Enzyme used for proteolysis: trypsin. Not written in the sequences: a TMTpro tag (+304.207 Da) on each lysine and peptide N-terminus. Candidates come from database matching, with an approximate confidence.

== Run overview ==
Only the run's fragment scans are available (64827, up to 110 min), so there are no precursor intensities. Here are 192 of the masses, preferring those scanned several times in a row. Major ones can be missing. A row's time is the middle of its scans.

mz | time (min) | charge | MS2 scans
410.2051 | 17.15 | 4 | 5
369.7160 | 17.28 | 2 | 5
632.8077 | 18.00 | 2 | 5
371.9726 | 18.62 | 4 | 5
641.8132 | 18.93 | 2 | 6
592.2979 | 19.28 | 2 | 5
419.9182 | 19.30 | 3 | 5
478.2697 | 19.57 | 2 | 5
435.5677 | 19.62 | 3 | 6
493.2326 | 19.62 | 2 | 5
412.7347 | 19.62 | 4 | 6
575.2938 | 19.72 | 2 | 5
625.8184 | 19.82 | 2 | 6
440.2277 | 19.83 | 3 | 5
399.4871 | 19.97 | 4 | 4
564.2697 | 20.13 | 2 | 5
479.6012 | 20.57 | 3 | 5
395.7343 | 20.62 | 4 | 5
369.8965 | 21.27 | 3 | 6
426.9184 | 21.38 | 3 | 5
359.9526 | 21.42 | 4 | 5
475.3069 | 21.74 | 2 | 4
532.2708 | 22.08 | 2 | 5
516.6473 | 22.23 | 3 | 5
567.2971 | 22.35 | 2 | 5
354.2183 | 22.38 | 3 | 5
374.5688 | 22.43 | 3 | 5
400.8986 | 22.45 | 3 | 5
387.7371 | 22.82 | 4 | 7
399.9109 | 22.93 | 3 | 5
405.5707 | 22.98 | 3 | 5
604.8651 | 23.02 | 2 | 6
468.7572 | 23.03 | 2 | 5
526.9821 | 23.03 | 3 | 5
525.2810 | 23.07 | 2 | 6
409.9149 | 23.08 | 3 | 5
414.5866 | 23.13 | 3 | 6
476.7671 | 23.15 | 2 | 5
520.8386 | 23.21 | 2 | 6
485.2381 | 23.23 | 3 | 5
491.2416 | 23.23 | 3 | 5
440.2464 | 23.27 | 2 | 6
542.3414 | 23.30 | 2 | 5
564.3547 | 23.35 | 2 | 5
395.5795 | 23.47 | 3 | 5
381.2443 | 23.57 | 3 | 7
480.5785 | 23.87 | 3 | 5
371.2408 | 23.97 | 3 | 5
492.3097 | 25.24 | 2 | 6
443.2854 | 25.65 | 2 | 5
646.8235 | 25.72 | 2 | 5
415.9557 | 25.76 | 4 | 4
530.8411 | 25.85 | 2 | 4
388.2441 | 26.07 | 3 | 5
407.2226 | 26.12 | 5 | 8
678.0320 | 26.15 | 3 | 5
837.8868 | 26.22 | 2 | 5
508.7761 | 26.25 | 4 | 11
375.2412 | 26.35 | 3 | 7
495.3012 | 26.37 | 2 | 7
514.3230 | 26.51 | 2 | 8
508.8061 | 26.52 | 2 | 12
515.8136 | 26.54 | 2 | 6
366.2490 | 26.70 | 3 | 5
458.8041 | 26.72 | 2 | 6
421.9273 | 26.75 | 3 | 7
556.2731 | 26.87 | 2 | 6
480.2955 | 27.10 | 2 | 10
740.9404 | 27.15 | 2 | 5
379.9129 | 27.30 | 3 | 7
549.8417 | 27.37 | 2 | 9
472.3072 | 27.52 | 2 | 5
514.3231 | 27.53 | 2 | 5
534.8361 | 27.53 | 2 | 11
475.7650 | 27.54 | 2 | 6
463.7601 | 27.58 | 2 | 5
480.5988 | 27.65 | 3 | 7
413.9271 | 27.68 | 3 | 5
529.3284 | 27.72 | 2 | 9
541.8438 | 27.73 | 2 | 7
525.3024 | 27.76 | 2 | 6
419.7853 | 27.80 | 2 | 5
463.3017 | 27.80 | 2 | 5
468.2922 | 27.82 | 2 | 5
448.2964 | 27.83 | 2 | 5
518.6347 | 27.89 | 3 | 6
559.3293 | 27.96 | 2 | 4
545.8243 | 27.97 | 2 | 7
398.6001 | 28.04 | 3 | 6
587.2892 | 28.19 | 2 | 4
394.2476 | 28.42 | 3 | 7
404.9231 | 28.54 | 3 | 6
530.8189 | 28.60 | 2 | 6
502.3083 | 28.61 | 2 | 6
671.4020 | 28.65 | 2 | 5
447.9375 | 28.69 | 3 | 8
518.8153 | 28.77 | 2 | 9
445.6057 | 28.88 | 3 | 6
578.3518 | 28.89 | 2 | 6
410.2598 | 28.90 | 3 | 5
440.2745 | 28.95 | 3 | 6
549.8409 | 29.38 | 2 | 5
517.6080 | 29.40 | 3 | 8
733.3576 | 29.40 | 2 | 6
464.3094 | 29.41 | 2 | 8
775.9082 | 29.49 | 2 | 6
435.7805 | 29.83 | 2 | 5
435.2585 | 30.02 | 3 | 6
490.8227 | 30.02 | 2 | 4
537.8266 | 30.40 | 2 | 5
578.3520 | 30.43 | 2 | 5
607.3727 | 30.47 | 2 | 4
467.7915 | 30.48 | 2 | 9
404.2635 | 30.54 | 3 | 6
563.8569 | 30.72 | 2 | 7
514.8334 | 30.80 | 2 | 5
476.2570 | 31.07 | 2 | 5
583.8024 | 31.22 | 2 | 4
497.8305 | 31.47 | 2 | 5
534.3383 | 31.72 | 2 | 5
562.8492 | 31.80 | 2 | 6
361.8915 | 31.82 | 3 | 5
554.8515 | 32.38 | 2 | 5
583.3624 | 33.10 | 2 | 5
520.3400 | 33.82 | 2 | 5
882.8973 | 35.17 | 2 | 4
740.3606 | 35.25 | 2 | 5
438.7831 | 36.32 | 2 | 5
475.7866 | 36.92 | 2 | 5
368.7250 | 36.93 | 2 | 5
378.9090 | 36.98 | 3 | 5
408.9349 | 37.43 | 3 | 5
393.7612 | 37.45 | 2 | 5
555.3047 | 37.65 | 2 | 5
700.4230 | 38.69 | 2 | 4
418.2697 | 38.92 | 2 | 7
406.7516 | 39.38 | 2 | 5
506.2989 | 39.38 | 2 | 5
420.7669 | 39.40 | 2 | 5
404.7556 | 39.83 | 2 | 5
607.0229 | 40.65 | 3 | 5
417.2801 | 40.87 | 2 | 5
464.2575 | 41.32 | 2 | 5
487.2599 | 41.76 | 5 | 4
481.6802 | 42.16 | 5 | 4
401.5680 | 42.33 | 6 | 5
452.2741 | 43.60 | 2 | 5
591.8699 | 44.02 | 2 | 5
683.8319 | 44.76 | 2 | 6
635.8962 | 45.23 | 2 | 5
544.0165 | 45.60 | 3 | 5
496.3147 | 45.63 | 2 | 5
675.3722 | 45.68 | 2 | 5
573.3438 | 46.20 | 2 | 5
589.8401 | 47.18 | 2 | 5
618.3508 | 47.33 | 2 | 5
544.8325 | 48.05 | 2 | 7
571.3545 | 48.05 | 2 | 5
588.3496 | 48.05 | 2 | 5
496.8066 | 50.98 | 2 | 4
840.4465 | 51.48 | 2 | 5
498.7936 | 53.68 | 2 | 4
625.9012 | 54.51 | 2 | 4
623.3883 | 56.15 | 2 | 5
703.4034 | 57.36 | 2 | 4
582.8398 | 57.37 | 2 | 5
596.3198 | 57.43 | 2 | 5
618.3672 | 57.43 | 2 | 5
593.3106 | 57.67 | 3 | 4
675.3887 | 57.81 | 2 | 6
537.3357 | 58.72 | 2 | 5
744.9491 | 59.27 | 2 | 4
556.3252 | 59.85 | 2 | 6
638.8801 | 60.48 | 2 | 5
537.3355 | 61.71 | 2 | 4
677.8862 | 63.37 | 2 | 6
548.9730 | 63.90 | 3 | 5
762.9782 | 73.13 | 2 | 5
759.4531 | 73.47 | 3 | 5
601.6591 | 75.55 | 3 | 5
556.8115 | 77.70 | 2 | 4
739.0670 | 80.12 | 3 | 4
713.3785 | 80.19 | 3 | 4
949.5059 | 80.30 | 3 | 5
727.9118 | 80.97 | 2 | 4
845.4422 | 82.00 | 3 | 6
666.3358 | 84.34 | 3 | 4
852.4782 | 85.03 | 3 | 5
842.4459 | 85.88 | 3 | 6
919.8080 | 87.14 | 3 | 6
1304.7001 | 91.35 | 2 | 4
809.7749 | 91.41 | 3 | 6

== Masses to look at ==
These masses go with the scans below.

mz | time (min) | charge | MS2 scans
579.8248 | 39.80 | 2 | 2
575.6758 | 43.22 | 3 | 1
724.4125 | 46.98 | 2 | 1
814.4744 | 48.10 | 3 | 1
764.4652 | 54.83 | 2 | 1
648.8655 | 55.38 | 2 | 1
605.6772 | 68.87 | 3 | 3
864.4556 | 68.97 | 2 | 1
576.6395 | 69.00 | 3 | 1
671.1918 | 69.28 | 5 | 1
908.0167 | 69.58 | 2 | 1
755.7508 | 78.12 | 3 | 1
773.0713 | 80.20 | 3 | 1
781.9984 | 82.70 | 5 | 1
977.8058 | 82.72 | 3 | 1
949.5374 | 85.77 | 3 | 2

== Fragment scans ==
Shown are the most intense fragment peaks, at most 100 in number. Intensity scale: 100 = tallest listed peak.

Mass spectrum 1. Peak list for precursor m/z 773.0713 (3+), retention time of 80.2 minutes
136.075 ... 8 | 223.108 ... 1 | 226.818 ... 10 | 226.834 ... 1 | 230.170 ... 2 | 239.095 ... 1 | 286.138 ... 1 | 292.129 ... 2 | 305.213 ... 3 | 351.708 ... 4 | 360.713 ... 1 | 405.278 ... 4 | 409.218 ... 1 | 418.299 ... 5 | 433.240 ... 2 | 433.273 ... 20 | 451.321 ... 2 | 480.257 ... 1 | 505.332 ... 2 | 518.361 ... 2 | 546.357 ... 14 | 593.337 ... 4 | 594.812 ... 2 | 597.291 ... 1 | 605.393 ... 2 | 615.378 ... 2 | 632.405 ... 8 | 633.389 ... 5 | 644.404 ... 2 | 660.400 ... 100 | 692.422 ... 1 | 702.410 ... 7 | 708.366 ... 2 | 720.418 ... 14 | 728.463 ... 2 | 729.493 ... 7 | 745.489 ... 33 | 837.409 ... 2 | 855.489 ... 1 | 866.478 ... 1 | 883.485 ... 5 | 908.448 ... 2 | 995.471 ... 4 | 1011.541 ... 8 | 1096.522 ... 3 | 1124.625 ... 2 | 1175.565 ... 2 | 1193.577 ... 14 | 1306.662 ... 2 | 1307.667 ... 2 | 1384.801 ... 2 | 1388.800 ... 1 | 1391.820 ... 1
Top candidate: LSQSYQLPTSAEDLASFR
Assignment confidence: 0.99
Not ruled out: none
Peak assignments:
  136.075 imm(Y)
  286.138 int(PTS)
  305.213 whole tag
  409.218 y3
  418.299 b1
  480.257 y4
  505.332 b2
  593.337 y5
  597.291 y11^2
  605.393 a3
  615.378 b3-H2O
  633.389 b3
  692.422 a4
  702.410 b4-H2O
  708.366 y6
  720.418 b4
  837.409 y7
  855.489 a5
  883.485 b5
  908.448 y8
  995.471 y9
  1011.541 b6
  1096.522 y10
  1124.625 b7
  1175.565 y11-H2O
  1193.577 y11
  1306.662 y12
  1307.667 y12 M+1

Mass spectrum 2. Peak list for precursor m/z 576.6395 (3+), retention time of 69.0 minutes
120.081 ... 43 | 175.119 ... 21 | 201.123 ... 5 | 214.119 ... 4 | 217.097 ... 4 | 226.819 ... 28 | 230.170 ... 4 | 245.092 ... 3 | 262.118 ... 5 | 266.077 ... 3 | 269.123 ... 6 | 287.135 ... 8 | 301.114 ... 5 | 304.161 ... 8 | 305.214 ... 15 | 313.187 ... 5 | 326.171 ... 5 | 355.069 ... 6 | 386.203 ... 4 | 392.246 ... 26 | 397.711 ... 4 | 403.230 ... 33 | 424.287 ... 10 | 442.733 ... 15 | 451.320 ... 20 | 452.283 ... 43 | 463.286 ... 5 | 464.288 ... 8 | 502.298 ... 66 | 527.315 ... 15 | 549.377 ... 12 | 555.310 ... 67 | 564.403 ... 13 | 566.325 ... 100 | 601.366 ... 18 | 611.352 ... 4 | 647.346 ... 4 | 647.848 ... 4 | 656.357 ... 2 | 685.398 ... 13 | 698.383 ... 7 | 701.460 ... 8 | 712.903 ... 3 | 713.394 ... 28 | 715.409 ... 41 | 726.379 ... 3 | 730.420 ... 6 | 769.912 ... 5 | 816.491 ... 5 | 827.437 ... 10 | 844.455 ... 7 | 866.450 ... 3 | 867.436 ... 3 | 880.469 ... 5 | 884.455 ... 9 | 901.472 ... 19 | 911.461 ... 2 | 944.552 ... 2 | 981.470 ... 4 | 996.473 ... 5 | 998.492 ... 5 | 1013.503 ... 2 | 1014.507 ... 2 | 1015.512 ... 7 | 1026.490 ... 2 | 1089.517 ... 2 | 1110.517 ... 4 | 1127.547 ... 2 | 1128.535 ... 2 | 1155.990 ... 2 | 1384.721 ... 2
Top candidate: FNFNGENVVVER
Assignment confidence: 0.99
Not ruled out: none
Peak assignments:
  120.081 imm(F)
  175.119 y1
  214.119 int(NV)
  262.118 int(NF)
  287.135 y2-NH3
  301.114 int(NGE)
  304.161 y2
  305.214 whole tag
  313.187 int(NVV)
  386.203 y3-NH3
  403.230 y3
  424.287 a1
  452.283 b1
  502.298 y4
  566.325 b2
  601.366 y5
  685.398 a3
  698.383 y6-NH3
  713.394 b3
  715.409 y6
  827.437 b4
  844.455 y7
  866.450 b5-H2O
  867.436 b5-NH3
  884.455 b5
  901.472 y8
  996.473 b6-NH3
  998.492 y9-NH3
  1013.503 b6
  1015.512 y9
  1110.517 b7-NH3
  1127.547 b7

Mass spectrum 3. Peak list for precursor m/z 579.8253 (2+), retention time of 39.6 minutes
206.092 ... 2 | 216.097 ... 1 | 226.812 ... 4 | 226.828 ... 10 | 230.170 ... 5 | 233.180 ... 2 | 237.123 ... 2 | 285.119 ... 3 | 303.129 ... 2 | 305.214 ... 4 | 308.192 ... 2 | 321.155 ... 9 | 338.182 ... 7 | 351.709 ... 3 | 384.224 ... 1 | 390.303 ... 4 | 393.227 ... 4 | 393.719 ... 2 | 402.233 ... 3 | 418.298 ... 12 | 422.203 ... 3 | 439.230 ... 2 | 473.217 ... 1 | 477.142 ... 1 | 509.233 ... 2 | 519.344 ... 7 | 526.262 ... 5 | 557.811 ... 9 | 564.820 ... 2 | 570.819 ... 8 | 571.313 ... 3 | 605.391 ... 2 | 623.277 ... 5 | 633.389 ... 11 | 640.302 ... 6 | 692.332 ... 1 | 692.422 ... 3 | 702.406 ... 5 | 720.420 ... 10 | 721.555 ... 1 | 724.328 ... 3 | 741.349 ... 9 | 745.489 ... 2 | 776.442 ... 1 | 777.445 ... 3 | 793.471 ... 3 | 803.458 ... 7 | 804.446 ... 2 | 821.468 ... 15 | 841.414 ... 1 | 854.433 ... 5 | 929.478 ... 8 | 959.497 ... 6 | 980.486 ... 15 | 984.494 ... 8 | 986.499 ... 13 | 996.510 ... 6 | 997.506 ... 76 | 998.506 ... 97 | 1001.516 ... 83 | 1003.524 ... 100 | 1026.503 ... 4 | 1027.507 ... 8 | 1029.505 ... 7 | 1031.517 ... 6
Top candidate: LTNSTYR
Assignment confidence: 0.99
Not ruled out: none
Peak assignments:
  285.119 int(TNS-H2O)
  303.129 int(TNS)
  305.214 whole tag
  321.155 y2-NH3
  338.182 y2
  390.303 a1
  418.298 b1
  422.203 y3-NH3
  439.230 y3
  509.233 y4-NH3
  519.344 b2
  526.262 y4
  570.819 precursor-H2O^2
  571.313 precursor-NH3^2
  605.391 a3
  623.277 y5-NH3
  633.389 b3
  640.302 y5
  692.422 a4
  702.406 b4-H2O
  720.420 b4
  724.328 y6-NH3
  741.349 y6
  793.471 a5
  803.458 b5-H2O
  804.446 b5-NH3
  821.468 b5

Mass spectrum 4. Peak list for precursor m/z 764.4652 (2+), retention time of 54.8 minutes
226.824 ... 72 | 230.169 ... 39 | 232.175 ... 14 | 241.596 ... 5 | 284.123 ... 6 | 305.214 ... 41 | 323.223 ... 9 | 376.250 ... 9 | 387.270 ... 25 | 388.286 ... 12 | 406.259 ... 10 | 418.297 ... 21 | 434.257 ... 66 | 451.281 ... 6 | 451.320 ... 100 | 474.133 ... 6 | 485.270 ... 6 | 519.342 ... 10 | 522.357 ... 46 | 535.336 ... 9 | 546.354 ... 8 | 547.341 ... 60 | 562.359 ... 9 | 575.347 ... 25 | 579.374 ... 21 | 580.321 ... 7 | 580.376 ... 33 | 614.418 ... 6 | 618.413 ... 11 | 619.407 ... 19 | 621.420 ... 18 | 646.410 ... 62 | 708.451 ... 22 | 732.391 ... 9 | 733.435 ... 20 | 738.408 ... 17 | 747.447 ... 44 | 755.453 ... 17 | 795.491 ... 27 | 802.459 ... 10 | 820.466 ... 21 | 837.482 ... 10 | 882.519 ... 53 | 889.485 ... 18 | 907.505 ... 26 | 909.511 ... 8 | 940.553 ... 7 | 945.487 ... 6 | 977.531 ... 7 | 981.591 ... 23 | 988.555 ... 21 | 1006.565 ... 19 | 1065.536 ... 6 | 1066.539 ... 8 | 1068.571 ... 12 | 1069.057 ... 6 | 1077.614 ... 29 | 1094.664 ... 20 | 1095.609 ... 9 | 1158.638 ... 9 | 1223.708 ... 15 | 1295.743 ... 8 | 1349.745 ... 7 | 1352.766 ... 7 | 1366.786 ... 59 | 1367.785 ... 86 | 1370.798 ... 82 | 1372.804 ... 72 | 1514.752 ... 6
Top candidate: ELVSSSVAK
Assignment confidence: 0.99
Not ruled out: none
Peak assignments:
  305.214 whole tag
  406.259 a1
  434.257 b1
  451.320 y1
  519.342 a2
  522.357 y2
  547.341 b2
  618.413 a3
  621.420 y3
  646.410 b3
  708.451 y4
  733.435 b4
  755.453 precursor-H2O^2
  795.491 y5
  802.459 b5-H2O
  820.466 b5
  882.519 y6
  889.485 b6-H2O
  907.505 b6
  981.591 y7
  988.555 b7-H2O
  1006.565 b7
  1077.614 b8
  1094.664 y8

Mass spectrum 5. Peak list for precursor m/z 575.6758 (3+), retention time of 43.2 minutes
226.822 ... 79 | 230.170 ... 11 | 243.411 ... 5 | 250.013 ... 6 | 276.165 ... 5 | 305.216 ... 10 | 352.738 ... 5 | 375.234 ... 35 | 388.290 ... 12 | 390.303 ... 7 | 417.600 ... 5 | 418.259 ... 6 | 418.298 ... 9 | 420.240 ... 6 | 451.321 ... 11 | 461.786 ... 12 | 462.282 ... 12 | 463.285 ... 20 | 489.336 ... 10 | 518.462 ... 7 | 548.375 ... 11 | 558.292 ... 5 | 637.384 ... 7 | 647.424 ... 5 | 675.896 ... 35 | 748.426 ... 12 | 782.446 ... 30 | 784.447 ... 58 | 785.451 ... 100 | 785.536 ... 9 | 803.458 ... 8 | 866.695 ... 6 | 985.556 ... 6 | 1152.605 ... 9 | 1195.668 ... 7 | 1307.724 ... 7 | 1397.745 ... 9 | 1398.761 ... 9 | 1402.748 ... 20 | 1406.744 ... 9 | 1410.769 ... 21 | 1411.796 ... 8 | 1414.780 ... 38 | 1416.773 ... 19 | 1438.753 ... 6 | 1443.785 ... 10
Top candidate: LAAQDKDVTR
Assignment confidence: 0.95
Not ruled out: none
Peak assignments:
  276.165 y2
  305.216 whole tag
  375.234 y3
  390.303 a1
  418.298 b1
  461.786 y5^2
  489.336 b2
  675.896 b7^2
  785.451 b5-H2O
  803.458 b5
  1307.724 y9

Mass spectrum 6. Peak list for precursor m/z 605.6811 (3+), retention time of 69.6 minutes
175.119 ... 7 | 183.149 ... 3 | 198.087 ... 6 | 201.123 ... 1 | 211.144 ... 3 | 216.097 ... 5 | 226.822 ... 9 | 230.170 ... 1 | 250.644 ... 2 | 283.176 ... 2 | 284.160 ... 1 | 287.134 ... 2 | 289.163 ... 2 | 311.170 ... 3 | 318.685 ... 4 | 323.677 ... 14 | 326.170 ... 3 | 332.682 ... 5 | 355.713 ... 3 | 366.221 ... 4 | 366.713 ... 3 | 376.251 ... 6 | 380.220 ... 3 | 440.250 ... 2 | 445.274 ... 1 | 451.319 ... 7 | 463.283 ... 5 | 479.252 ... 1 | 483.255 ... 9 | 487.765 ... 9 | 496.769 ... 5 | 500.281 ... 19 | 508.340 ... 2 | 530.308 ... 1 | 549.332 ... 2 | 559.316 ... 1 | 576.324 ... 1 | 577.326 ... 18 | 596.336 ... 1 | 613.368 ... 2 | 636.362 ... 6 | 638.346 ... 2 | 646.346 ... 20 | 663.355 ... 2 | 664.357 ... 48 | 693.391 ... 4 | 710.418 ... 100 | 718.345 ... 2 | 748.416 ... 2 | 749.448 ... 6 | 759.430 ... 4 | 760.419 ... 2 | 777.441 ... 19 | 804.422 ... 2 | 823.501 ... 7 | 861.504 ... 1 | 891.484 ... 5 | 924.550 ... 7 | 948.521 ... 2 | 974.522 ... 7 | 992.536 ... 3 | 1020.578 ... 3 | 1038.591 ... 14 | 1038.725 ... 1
Top candidate: ASNSINTLPLPVER
Assignment confidence: 0.99
Not ruled out: none
Peak assignments:
  175.119 y1
  183.149 int(LP-CO)
  198.087 int(NT-H2O)
  201.123 int(SI)
  211.144 int(LP)
  216.097 int(NT)
  250.644 y4^2
  287.134 y2-NH3
  326.170 int(PVE)
  355.713 y6^2
  376.251 b1
  445.274 b2-H2O
  463.283 b2
  483.255 y4-NH3
  500.281 y4
  549.332 a3
  559.316 b3-H2O
  577.326 b3
  596.336 y5-NH3
  613.368 y5
  636.362 a4
  646.346 b4-H2O
  664.357 b4
  693.391 y6-NH3
  710.418 y6
  749.448 a5
  759.430 b5-H2O
  760.419 b5-NH3
  777.441 b5
  823.501 y7
  891.484 b6
  924.550 y8
  974.522 b7-H2O
  992.536 b7
  1020.578 y9-H2O
  1038.591 y9

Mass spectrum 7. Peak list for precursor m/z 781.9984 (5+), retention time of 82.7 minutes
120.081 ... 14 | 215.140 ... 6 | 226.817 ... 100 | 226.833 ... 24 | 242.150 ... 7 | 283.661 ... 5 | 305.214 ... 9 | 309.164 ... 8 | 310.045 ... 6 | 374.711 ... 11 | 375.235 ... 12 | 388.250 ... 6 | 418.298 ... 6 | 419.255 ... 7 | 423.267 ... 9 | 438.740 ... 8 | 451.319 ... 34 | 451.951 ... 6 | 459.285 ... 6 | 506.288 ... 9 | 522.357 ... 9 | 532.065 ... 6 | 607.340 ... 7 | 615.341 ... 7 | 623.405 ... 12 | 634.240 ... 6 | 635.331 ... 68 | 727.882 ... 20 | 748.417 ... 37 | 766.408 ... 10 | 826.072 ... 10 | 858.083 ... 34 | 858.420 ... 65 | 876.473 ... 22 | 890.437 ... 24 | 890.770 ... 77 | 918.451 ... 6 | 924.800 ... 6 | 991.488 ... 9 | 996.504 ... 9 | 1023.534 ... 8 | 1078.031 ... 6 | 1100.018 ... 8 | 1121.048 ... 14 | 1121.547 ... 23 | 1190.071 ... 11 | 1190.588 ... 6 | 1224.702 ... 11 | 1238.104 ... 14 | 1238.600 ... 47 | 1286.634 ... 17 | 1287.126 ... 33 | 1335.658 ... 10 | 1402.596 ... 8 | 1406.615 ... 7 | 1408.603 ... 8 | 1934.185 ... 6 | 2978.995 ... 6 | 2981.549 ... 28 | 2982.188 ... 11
Top candidate: NSEIQFLTPPPHSYYEMIPERVPGVTEDISR
Assignment confidence: 0.90
Not ruled out: none
Peak assignments:
  120.081 imm(F)
  305.214 whole tag
  375.235 y3
  419.255 b1
  506.288 b2
  607.340 a3
  635.331 b3
  727.882 y13^2
  748.417 b4
  858.083 y22^3
  858.420 y8-H2O
  876.473 b5
  890.437 y23^3
  1023.534 b6
  1121.048 y19^2
  1121.547 y19^2 M+1
  1238.104 y21^2
  1286.634 y22^2
  1287.126 y22^2 M+1

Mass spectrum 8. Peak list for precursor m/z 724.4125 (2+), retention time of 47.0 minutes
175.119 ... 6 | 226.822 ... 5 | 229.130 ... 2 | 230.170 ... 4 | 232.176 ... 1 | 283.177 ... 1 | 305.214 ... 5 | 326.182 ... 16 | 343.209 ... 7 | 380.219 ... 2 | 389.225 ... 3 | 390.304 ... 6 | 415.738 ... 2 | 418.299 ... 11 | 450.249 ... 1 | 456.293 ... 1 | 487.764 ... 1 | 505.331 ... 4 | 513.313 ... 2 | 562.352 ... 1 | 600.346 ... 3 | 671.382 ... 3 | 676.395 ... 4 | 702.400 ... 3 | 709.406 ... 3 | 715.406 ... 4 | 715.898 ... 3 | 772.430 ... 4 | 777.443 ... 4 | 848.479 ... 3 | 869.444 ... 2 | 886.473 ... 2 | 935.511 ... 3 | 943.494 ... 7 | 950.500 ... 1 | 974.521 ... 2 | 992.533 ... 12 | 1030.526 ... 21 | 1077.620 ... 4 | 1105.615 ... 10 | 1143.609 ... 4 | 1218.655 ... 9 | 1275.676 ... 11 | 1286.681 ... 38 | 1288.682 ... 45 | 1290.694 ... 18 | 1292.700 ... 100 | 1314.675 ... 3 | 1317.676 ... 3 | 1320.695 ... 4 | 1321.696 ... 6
Top candidate: LSGNTASGLPAR
Assignment confidence: 0.99
Not ruled out: none
Peak assignments:
  175.119 y1
  229.130 y2-NH3
  305.214 whole tag
  326.182 y3-NH3
  343.209 y3
  390.304 a1
  418.299 b1
  456.293 y4
  505.331 b2
  513.313 y5
  562.352 b3
  600.346 y6
  671.382 y7
  676.395 b4
  715.406 precursor-H2O^2
  715.898 precursor-NH3^2
  772.430 y8
  777.443 b5
  848.479 b6
  869.444 y9-NH3
  886.473 y9
  935.511 b7
  943.494 y10
  974.521 b8-H2O
  992.533 b8
  1030.526 y11
  1077.620 a9
  1105.615 b9

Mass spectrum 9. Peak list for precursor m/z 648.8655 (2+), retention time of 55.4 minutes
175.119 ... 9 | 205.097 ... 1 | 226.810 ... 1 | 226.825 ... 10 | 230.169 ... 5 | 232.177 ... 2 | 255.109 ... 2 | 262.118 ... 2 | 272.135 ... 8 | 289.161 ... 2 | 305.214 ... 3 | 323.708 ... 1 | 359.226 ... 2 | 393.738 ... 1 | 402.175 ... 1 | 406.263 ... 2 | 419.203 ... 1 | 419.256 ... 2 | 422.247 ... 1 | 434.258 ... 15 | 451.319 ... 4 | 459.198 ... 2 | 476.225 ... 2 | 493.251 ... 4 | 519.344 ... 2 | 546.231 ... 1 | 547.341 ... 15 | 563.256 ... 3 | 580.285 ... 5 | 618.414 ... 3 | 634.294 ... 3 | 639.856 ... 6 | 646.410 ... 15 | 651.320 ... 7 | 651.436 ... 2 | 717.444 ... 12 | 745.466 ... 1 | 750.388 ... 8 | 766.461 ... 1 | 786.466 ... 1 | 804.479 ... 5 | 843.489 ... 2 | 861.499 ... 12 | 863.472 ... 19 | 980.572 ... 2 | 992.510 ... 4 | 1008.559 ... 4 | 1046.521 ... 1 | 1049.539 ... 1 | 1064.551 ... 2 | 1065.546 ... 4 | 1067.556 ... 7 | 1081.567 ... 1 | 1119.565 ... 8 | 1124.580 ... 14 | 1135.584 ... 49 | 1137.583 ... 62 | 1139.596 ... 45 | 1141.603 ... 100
Top candidate: ELVASGFNR
Assignment confidence: 0.99
Not ruled out: none
Peak assignments:
  175.119 y1
  272.135 y2-NH3
  289.161 y2
  305.214 whole tag
  406.263 a1
  419.203 y3-NH3
  434.258 b1
  476.225 y4-NH3
  493.251 y4
  519.344 a2
  547.341 b2
  563.256 y5-NH3
  580.285 y5
  618.414 a3
  634.294 y6-NH3
  639.856 precursor-H2O^2
  646.410 b3
  651.320 y6
  717.444 b4
  750.388 y7
  786.466 b5-H2O
  804.479 b5
  843.489 b6-H2O
  861.499 b6
  863.472 y8
  980.572 a7
  1008.559 b7

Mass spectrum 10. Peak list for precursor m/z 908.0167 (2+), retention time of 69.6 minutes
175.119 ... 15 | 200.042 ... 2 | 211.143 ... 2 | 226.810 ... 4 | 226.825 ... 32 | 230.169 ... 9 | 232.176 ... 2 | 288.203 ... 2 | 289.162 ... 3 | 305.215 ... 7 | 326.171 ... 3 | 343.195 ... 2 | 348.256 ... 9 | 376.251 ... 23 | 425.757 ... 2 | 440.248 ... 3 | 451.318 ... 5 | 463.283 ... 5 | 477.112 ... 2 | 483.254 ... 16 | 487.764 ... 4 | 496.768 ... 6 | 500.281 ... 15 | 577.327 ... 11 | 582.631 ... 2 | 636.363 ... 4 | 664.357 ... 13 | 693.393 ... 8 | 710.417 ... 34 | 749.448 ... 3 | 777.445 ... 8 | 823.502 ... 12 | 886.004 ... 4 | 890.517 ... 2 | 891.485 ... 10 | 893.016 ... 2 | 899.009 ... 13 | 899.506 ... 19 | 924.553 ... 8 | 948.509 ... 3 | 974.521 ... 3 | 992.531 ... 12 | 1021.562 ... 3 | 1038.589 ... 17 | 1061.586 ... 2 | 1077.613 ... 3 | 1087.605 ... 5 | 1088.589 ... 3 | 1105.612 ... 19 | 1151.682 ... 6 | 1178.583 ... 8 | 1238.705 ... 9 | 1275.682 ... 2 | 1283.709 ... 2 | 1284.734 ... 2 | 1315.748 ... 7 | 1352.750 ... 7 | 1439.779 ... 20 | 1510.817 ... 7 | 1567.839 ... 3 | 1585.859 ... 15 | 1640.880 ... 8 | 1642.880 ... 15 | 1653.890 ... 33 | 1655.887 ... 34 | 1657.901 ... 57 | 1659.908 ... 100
Same neutral mass as scan 6, in a different charge state and at about the same time. Shared peaks include that scan's b6, b7, y1, y4, y6, y7, y8 and y9.
Top candidate: ASNSINTLPLPVER
Assignment confidence: 0.99
Not ruled out: none
Peak assignments:
  175.119 y1
  211.143 int(LP)
  305.215 whole tag
  326.171 int(PVE)
  348.256 a1
  376.251 b1
  463.283 b2
  483.254 y4-NH3
  500.281 y4
  577.327 b3
  636.363 a4
  664.357 b4
  693.393 y6-NH3
  710.417 y6
  749.448 a5
  777.445 b5
  823.502 y7
  891.485 b6
  899.009 precursor-H2O^2
  899.506 precursor-NH3^2
  924.553 y8
  974.521 b7-H2O
  992.531 b7
  1021.562 y9-NH3
  1038.589 y9
  1077.613 a8
  1087.605 b8-H2O
  1088.589 b8-NH3
  1105.612 b8
  1151.682 y10
  1238.705 y11
  1315.748 b10
  1352.750 y12
  1439.779 y13

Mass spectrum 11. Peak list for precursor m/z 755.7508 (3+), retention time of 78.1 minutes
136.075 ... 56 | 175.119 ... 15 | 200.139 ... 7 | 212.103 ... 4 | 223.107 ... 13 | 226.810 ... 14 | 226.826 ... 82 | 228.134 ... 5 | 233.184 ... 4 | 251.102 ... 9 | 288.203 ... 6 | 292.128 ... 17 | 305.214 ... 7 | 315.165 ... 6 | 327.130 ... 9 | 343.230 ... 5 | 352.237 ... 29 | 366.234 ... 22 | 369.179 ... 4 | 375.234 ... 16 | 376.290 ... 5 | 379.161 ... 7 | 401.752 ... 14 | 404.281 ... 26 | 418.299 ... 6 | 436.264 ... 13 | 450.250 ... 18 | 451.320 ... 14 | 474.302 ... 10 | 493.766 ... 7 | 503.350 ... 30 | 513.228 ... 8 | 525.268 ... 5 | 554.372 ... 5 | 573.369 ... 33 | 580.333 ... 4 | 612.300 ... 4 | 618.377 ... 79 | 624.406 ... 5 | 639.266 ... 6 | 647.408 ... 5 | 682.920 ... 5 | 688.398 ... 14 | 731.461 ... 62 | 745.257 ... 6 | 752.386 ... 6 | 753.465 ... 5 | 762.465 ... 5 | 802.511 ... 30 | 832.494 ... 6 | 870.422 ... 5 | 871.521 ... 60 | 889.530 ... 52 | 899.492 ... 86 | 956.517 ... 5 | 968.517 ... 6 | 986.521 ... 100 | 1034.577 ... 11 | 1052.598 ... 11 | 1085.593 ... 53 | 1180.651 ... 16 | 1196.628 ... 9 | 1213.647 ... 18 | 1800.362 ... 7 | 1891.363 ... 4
Top candidate: VVN(+0.98)IASYQVSPNDVVSIR
Assignment confidence: 0.99
Not ruled out: none
Peak assignments:
  136.075 imm(Y)
  175.119 y1
  200.139 int(QV-CO)
  212.103 int(PN)
  223.107 int(SY-CO)
  228.134 int(QV)
  251.102 int(SY)
  288.203 y2
  292.128 int(YQ)
  305.214 whole tag
  315.165 int(QVS)
  327.130 int(PND)
  375.234 y3
  376.290 a1
  379.161 int(SYQ)
  404.281 b1
  450.250 y8^2
  474.302 y4
  493.766 y9^2
  503.350 b2
  525.268 int(PNDVV)
  573.369 y5
  612.300 int(PNDVVS)
  618.377 b3
  688.398 y6
  731.461 b4
  871.521 b6-H2O
  889.530 b6
  899.492 y8
  968.517 y9-H2O
  986.521 y9
  1034.577 b7-H2O
  1052.598 b7
  1085.593 y10
  1180.651 b8
  1196.628 y11-NH3
  1213.647 y11

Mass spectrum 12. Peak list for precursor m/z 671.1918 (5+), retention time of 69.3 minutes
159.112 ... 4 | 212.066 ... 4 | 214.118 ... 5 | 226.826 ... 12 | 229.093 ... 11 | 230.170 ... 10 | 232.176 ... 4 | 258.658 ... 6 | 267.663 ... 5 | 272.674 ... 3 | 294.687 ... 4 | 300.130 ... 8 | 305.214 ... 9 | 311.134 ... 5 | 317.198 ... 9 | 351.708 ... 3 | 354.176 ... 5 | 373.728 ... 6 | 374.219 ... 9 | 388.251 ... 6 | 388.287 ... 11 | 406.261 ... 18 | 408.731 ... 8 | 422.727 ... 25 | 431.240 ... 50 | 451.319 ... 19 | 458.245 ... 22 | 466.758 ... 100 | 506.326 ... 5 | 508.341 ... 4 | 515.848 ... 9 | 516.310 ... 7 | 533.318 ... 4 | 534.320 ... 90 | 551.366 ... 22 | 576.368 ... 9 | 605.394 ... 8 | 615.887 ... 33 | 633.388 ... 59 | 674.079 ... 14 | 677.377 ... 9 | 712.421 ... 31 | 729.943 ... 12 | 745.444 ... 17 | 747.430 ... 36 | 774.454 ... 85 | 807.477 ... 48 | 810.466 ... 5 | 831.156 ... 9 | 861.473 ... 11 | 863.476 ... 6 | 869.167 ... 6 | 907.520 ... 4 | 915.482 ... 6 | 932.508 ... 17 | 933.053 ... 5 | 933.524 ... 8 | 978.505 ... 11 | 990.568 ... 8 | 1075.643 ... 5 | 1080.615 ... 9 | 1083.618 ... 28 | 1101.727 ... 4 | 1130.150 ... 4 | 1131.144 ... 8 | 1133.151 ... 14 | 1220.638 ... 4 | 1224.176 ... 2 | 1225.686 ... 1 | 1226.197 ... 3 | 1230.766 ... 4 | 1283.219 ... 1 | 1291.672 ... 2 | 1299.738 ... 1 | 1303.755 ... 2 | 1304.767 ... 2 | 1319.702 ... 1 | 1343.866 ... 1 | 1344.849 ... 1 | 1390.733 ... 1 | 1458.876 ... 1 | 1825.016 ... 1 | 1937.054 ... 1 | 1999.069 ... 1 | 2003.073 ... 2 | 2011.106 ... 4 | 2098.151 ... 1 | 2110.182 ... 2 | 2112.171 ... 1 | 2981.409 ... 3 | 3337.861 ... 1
Top candidate: TQVNNAVSVDEKDIEAFKK
Assignment confidence: 0.99
Not ruled out: none
Peak assignments:
  214.118 int(VN)
  229.093 int(NN)
  300.130 int(NNA)
  305.214 whole tag
  406.261 b1
  451.319 y1
  506.326 a2
  515.848 y3^2
  516.310 b2-H2O
  534.320 b2
  551.366 y4^2
  605.394 a3
  615.887 y5^2
  633.388 b3
  674.079 y9^3
  677.377 int(DEK)
  712.421 y10^3
  729.943 y7^2
  745.444 y11^3
  747.430 b4
  774.454 y12^3
  807.477 y13^3
  831.156 y14^3
  861.473 b5
  869.167 y15^3
  915.482 b6-NH3
  932.508 b6
  1101.727 y4
  1230.766 y5
  1458.876 y7

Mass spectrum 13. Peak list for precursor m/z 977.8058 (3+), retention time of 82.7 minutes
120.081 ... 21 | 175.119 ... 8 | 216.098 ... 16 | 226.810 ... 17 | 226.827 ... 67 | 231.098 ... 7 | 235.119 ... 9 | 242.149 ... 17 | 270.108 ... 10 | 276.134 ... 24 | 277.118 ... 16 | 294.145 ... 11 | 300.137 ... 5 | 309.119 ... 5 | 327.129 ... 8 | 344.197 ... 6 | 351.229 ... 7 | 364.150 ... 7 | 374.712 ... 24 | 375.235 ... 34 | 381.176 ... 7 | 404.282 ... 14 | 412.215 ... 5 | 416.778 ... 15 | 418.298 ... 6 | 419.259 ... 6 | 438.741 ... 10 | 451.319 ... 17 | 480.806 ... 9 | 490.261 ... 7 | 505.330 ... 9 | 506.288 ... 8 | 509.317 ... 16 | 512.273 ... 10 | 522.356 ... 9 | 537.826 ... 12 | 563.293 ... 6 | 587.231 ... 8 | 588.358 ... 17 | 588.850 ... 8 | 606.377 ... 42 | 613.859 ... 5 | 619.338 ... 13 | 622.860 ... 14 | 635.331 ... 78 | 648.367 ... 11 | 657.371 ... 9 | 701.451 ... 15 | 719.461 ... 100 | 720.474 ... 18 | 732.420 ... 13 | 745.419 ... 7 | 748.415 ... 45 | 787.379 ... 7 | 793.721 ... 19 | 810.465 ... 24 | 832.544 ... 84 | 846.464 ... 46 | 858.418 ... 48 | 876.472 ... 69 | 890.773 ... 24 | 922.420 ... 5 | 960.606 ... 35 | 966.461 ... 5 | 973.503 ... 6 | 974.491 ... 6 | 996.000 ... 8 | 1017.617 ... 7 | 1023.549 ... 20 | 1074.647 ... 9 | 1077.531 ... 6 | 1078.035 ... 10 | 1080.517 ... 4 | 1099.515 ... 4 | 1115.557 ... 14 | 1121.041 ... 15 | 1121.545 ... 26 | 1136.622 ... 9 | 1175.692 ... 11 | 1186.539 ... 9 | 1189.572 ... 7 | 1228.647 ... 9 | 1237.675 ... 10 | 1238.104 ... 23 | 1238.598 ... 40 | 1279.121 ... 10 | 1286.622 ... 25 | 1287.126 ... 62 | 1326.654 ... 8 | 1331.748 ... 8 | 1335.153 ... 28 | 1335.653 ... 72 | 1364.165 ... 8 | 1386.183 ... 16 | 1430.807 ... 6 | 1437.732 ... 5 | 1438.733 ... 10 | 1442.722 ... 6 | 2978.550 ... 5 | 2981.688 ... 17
Top candidate: unknown
Part of the spectrum fits: NSEIQFLTPPPHSYYEMIPERVPGVTEDISR (4+, m/z 977.25): y1 175.119, y3 375.235, y4 490.261, b2 506.288, b3 635.331, b4 748.415, b5 876.472, b6 1023.549, b7 1136.622, b8 1237.675

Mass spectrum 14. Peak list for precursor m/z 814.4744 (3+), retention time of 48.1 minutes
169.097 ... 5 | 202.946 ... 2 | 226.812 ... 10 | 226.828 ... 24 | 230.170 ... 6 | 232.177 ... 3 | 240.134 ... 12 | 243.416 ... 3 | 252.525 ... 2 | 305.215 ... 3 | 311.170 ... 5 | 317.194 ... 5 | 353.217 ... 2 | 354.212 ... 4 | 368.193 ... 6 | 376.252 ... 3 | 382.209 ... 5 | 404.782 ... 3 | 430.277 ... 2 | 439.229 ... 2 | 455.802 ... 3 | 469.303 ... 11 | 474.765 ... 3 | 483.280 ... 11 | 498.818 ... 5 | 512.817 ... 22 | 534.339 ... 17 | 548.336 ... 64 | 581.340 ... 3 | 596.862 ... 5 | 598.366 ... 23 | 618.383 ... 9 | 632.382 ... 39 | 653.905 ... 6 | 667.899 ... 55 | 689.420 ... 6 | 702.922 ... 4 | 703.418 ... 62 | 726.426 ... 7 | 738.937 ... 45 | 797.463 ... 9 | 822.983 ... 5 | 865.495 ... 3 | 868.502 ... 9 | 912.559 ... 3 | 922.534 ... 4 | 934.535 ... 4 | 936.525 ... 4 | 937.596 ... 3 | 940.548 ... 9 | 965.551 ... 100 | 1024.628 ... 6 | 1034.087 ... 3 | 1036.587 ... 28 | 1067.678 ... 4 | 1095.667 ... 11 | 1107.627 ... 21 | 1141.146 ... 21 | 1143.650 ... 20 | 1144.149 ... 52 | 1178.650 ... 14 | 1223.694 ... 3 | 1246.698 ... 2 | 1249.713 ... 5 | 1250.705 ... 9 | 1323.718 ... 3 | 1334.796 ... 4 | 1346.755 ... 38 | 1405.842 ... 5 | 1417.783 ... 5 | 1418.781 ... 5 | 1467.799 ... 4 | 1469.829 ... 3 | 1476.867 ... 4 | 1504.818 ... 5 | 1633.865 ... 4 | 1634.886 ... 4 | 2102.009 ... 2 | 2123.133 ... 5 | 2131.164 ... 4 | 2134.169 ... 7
Top candidate: AKESAPAAAAPAAQPALAAR
Assignment confidence: 0.99
Not ruled out: none
Peak assignments:
  169.097 int(AP)
  240.134 int(APA)
  305.215 whole tag
  311.170 int(APAA)
  317.194 y3
  353.217 int(PALA)
  368.193 int(PAAQ)
  376.252 b1
  382.209 int(PAAAA)
  404.782 b2^2
  430.277 y4
  469.303 b3^2
  474.765 y10-NH3^2
  483.280 y10^2
  512.817 b4^2
  548.336 b5^2
  581.340 y6-NH3
  596.862 b6^2
  598.366 y6
  632.382 b7^2
  667.899 b8^2
  703.418 b9^2
  726.426 y7
  738.937 b10^2
  797.463 y8
  822.983 b12^2
  868.502 y9
  922.534 b14^2
  937.596 b3
  965.551 y10
  1024.628 b4
  1036.587 y11
  1067.678 a5
  1095.667 b5
  1107.627 y12
  1249.713 y14
  1334.796 b8
  1346.755 y15
  1405.842 b9
  1417.783 y16
  1418.781 y16 M+1
  1476.867 b10
  1504.818 y17
  1633.865 y18

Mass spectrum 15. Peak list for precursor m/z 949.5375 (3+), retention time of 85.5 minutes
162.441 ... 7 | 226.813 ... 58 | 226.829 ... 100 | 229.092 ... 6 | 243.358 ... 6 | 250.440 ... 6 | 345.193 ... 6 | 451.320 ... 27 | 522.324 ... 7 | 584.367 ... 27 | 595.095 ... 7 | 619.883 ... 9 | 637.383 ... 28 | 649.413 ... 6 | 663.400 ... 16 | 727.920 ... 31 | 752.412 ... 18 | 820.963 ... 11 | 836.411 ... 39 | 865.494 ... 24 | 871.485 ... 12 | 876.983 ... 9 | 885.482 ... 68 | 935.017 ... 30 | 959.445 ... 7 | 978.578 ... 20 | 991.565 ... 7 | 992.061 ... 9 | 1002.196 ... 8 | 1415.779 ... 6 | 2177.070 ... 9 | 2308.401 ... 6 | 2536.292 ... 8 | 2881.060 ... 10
Top candidate: KLTTDASEWEVLLDGEK
Assignment confidence: 0.99
Not ruled out: none
Peak assignments:
  451.320 y1
  584.367 b5^2
  619.883 b6^2
  637.383 y3
  663.400 b7^2
  727.920 b8^2
  752.412 y4
  820.963 b9^2
  865.494 y5
  885.482 b10^2
  935.017 b11^2
  978.578 y6
  991.565 b12^2
  992.061 b12^2 M+1

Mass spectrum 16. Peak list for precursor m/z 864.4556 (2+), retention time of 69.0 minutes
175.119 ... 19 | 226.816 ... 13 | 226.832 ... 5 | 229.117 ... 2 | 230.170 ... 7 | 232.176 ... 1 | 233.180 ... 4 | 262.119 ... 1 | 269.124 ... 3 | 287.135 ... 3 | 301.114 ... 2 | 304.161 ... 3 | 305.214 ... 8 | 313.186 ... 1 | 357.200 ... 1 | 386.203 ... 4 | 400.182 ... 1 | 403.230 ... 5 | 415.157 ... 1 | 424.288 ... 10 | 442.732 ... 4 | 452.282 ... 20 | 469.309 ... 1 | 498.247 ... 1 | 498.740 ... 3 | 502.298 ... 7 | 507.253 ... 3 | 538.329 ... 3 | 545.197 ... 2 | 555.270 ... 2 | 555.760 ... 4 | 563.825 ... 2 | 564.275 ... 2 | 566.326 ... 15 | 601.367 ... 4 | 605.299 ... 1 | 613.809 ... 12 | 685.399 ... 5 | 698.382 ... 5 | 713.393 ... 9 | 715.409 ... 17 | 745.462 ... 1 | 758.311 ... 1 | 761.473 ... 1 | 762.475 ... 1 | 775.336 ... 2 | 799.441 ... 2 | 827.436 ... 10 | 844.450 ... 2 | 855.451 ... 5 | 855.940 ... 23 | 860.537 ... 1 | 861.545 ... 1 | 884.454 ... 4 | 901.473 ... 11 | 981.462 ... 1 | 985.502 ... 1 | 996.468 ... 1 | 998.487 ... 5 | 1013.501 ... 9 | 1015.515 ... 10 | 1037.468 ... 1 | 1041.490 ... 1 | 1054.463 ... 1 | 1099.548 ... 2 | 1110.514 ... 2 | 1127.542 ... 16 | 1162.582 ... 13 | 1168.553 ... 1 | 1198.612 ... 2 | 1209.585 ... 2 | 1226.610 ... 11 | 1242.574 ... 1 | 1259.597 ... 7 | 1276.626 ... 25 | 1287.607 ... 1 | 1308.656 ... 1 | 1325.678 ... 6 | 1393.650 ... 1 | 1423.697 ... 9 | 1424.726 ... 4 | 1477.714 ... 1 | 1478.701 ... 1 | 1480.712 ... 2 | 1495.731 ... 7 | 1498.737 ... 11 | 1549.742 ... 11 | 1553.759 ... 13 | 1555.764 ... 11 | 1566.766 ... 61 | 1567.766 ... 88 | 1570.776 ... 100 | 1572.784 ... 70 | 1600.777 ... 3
The same neutral mass as scan 2, in a different charge state and at about the same time. Shared peaks include scan 2's y2, y3, y4, y5, y6, y7, y8 and y9.
Top candidate: FNFNGENVVVER
Assignment confidence: 0.99
Not ruled out: none
Peak assignments:
  175.119 y1
  287.135 y2-NH3
  301.114 int(NGE)
  304.161 y2
  305.214 whole tag
  313.186 int(NVV)
  386.203 y3-NH3
  400.182 int(GENV)
  403.230 y3
  415.157 int(NGEN)
  424.288 a1
  452.282 b1
  502.298 y4
  538.329 a2
  566.326 b2
  601.367 y5
  685.399 a3
  698.382 y6-NH3
  713.393 b3
  715.409 y6
  799.441 a4
  827.436 b4
  844.450 y7
  855.451 precursor-H2O^2
  855.940 precursor-NH3^2
  884.454 b5
  901.473 y8
  985.502 a6
  996.468 b6-NH3
  998.487 y9-NH3
  1013.501 b6
  1015.515 y9
  1099.548 a7
  1110.514 b7-NH3
  1127.542 b7
  1162.582 y10
  1198.612 a8
  1209.585 b8-NH3
  1226.610 b8
  1259.597 y11-NH3
  1276.626 y11
  1308.656 b9-NH3
  1325.678 b9

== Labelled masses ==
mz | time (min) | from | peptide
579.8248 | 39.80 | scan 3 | LTNSTYR
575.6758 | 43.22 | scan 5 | LAAQDKDVTR
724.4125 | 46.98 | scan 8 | LSGNTASGLPAR
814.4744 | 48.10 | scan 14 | AKESAPAAAAPAAQPALAAR
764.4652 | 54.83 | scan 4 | ELVSSSVAK
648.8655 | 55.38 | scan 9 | ELVASGFNR
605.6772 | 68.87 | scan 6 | ASNSINTLPLPVER
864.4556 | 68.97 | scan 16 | FNFNGENVVVER
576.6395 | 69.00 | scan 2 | FNFNGENVVVER
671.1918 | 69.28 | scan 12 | TQVNNAVSVDEKDIEAFKK
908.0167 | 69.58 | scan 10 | ASNSINTLPLPVER
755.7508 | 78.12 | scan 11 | VVN(+0.98)IASYQVSPNDVVSIR
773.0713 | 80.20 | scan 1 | LSQSYQLPTSAEDLASFR
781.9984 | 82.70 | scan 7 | NSEIQFLTPPPHSYYEMIPERVPGVTEDISR
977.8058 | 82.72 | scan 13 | unlabelled
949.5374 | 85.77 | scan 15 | KLTTDASEWEVLLDGEK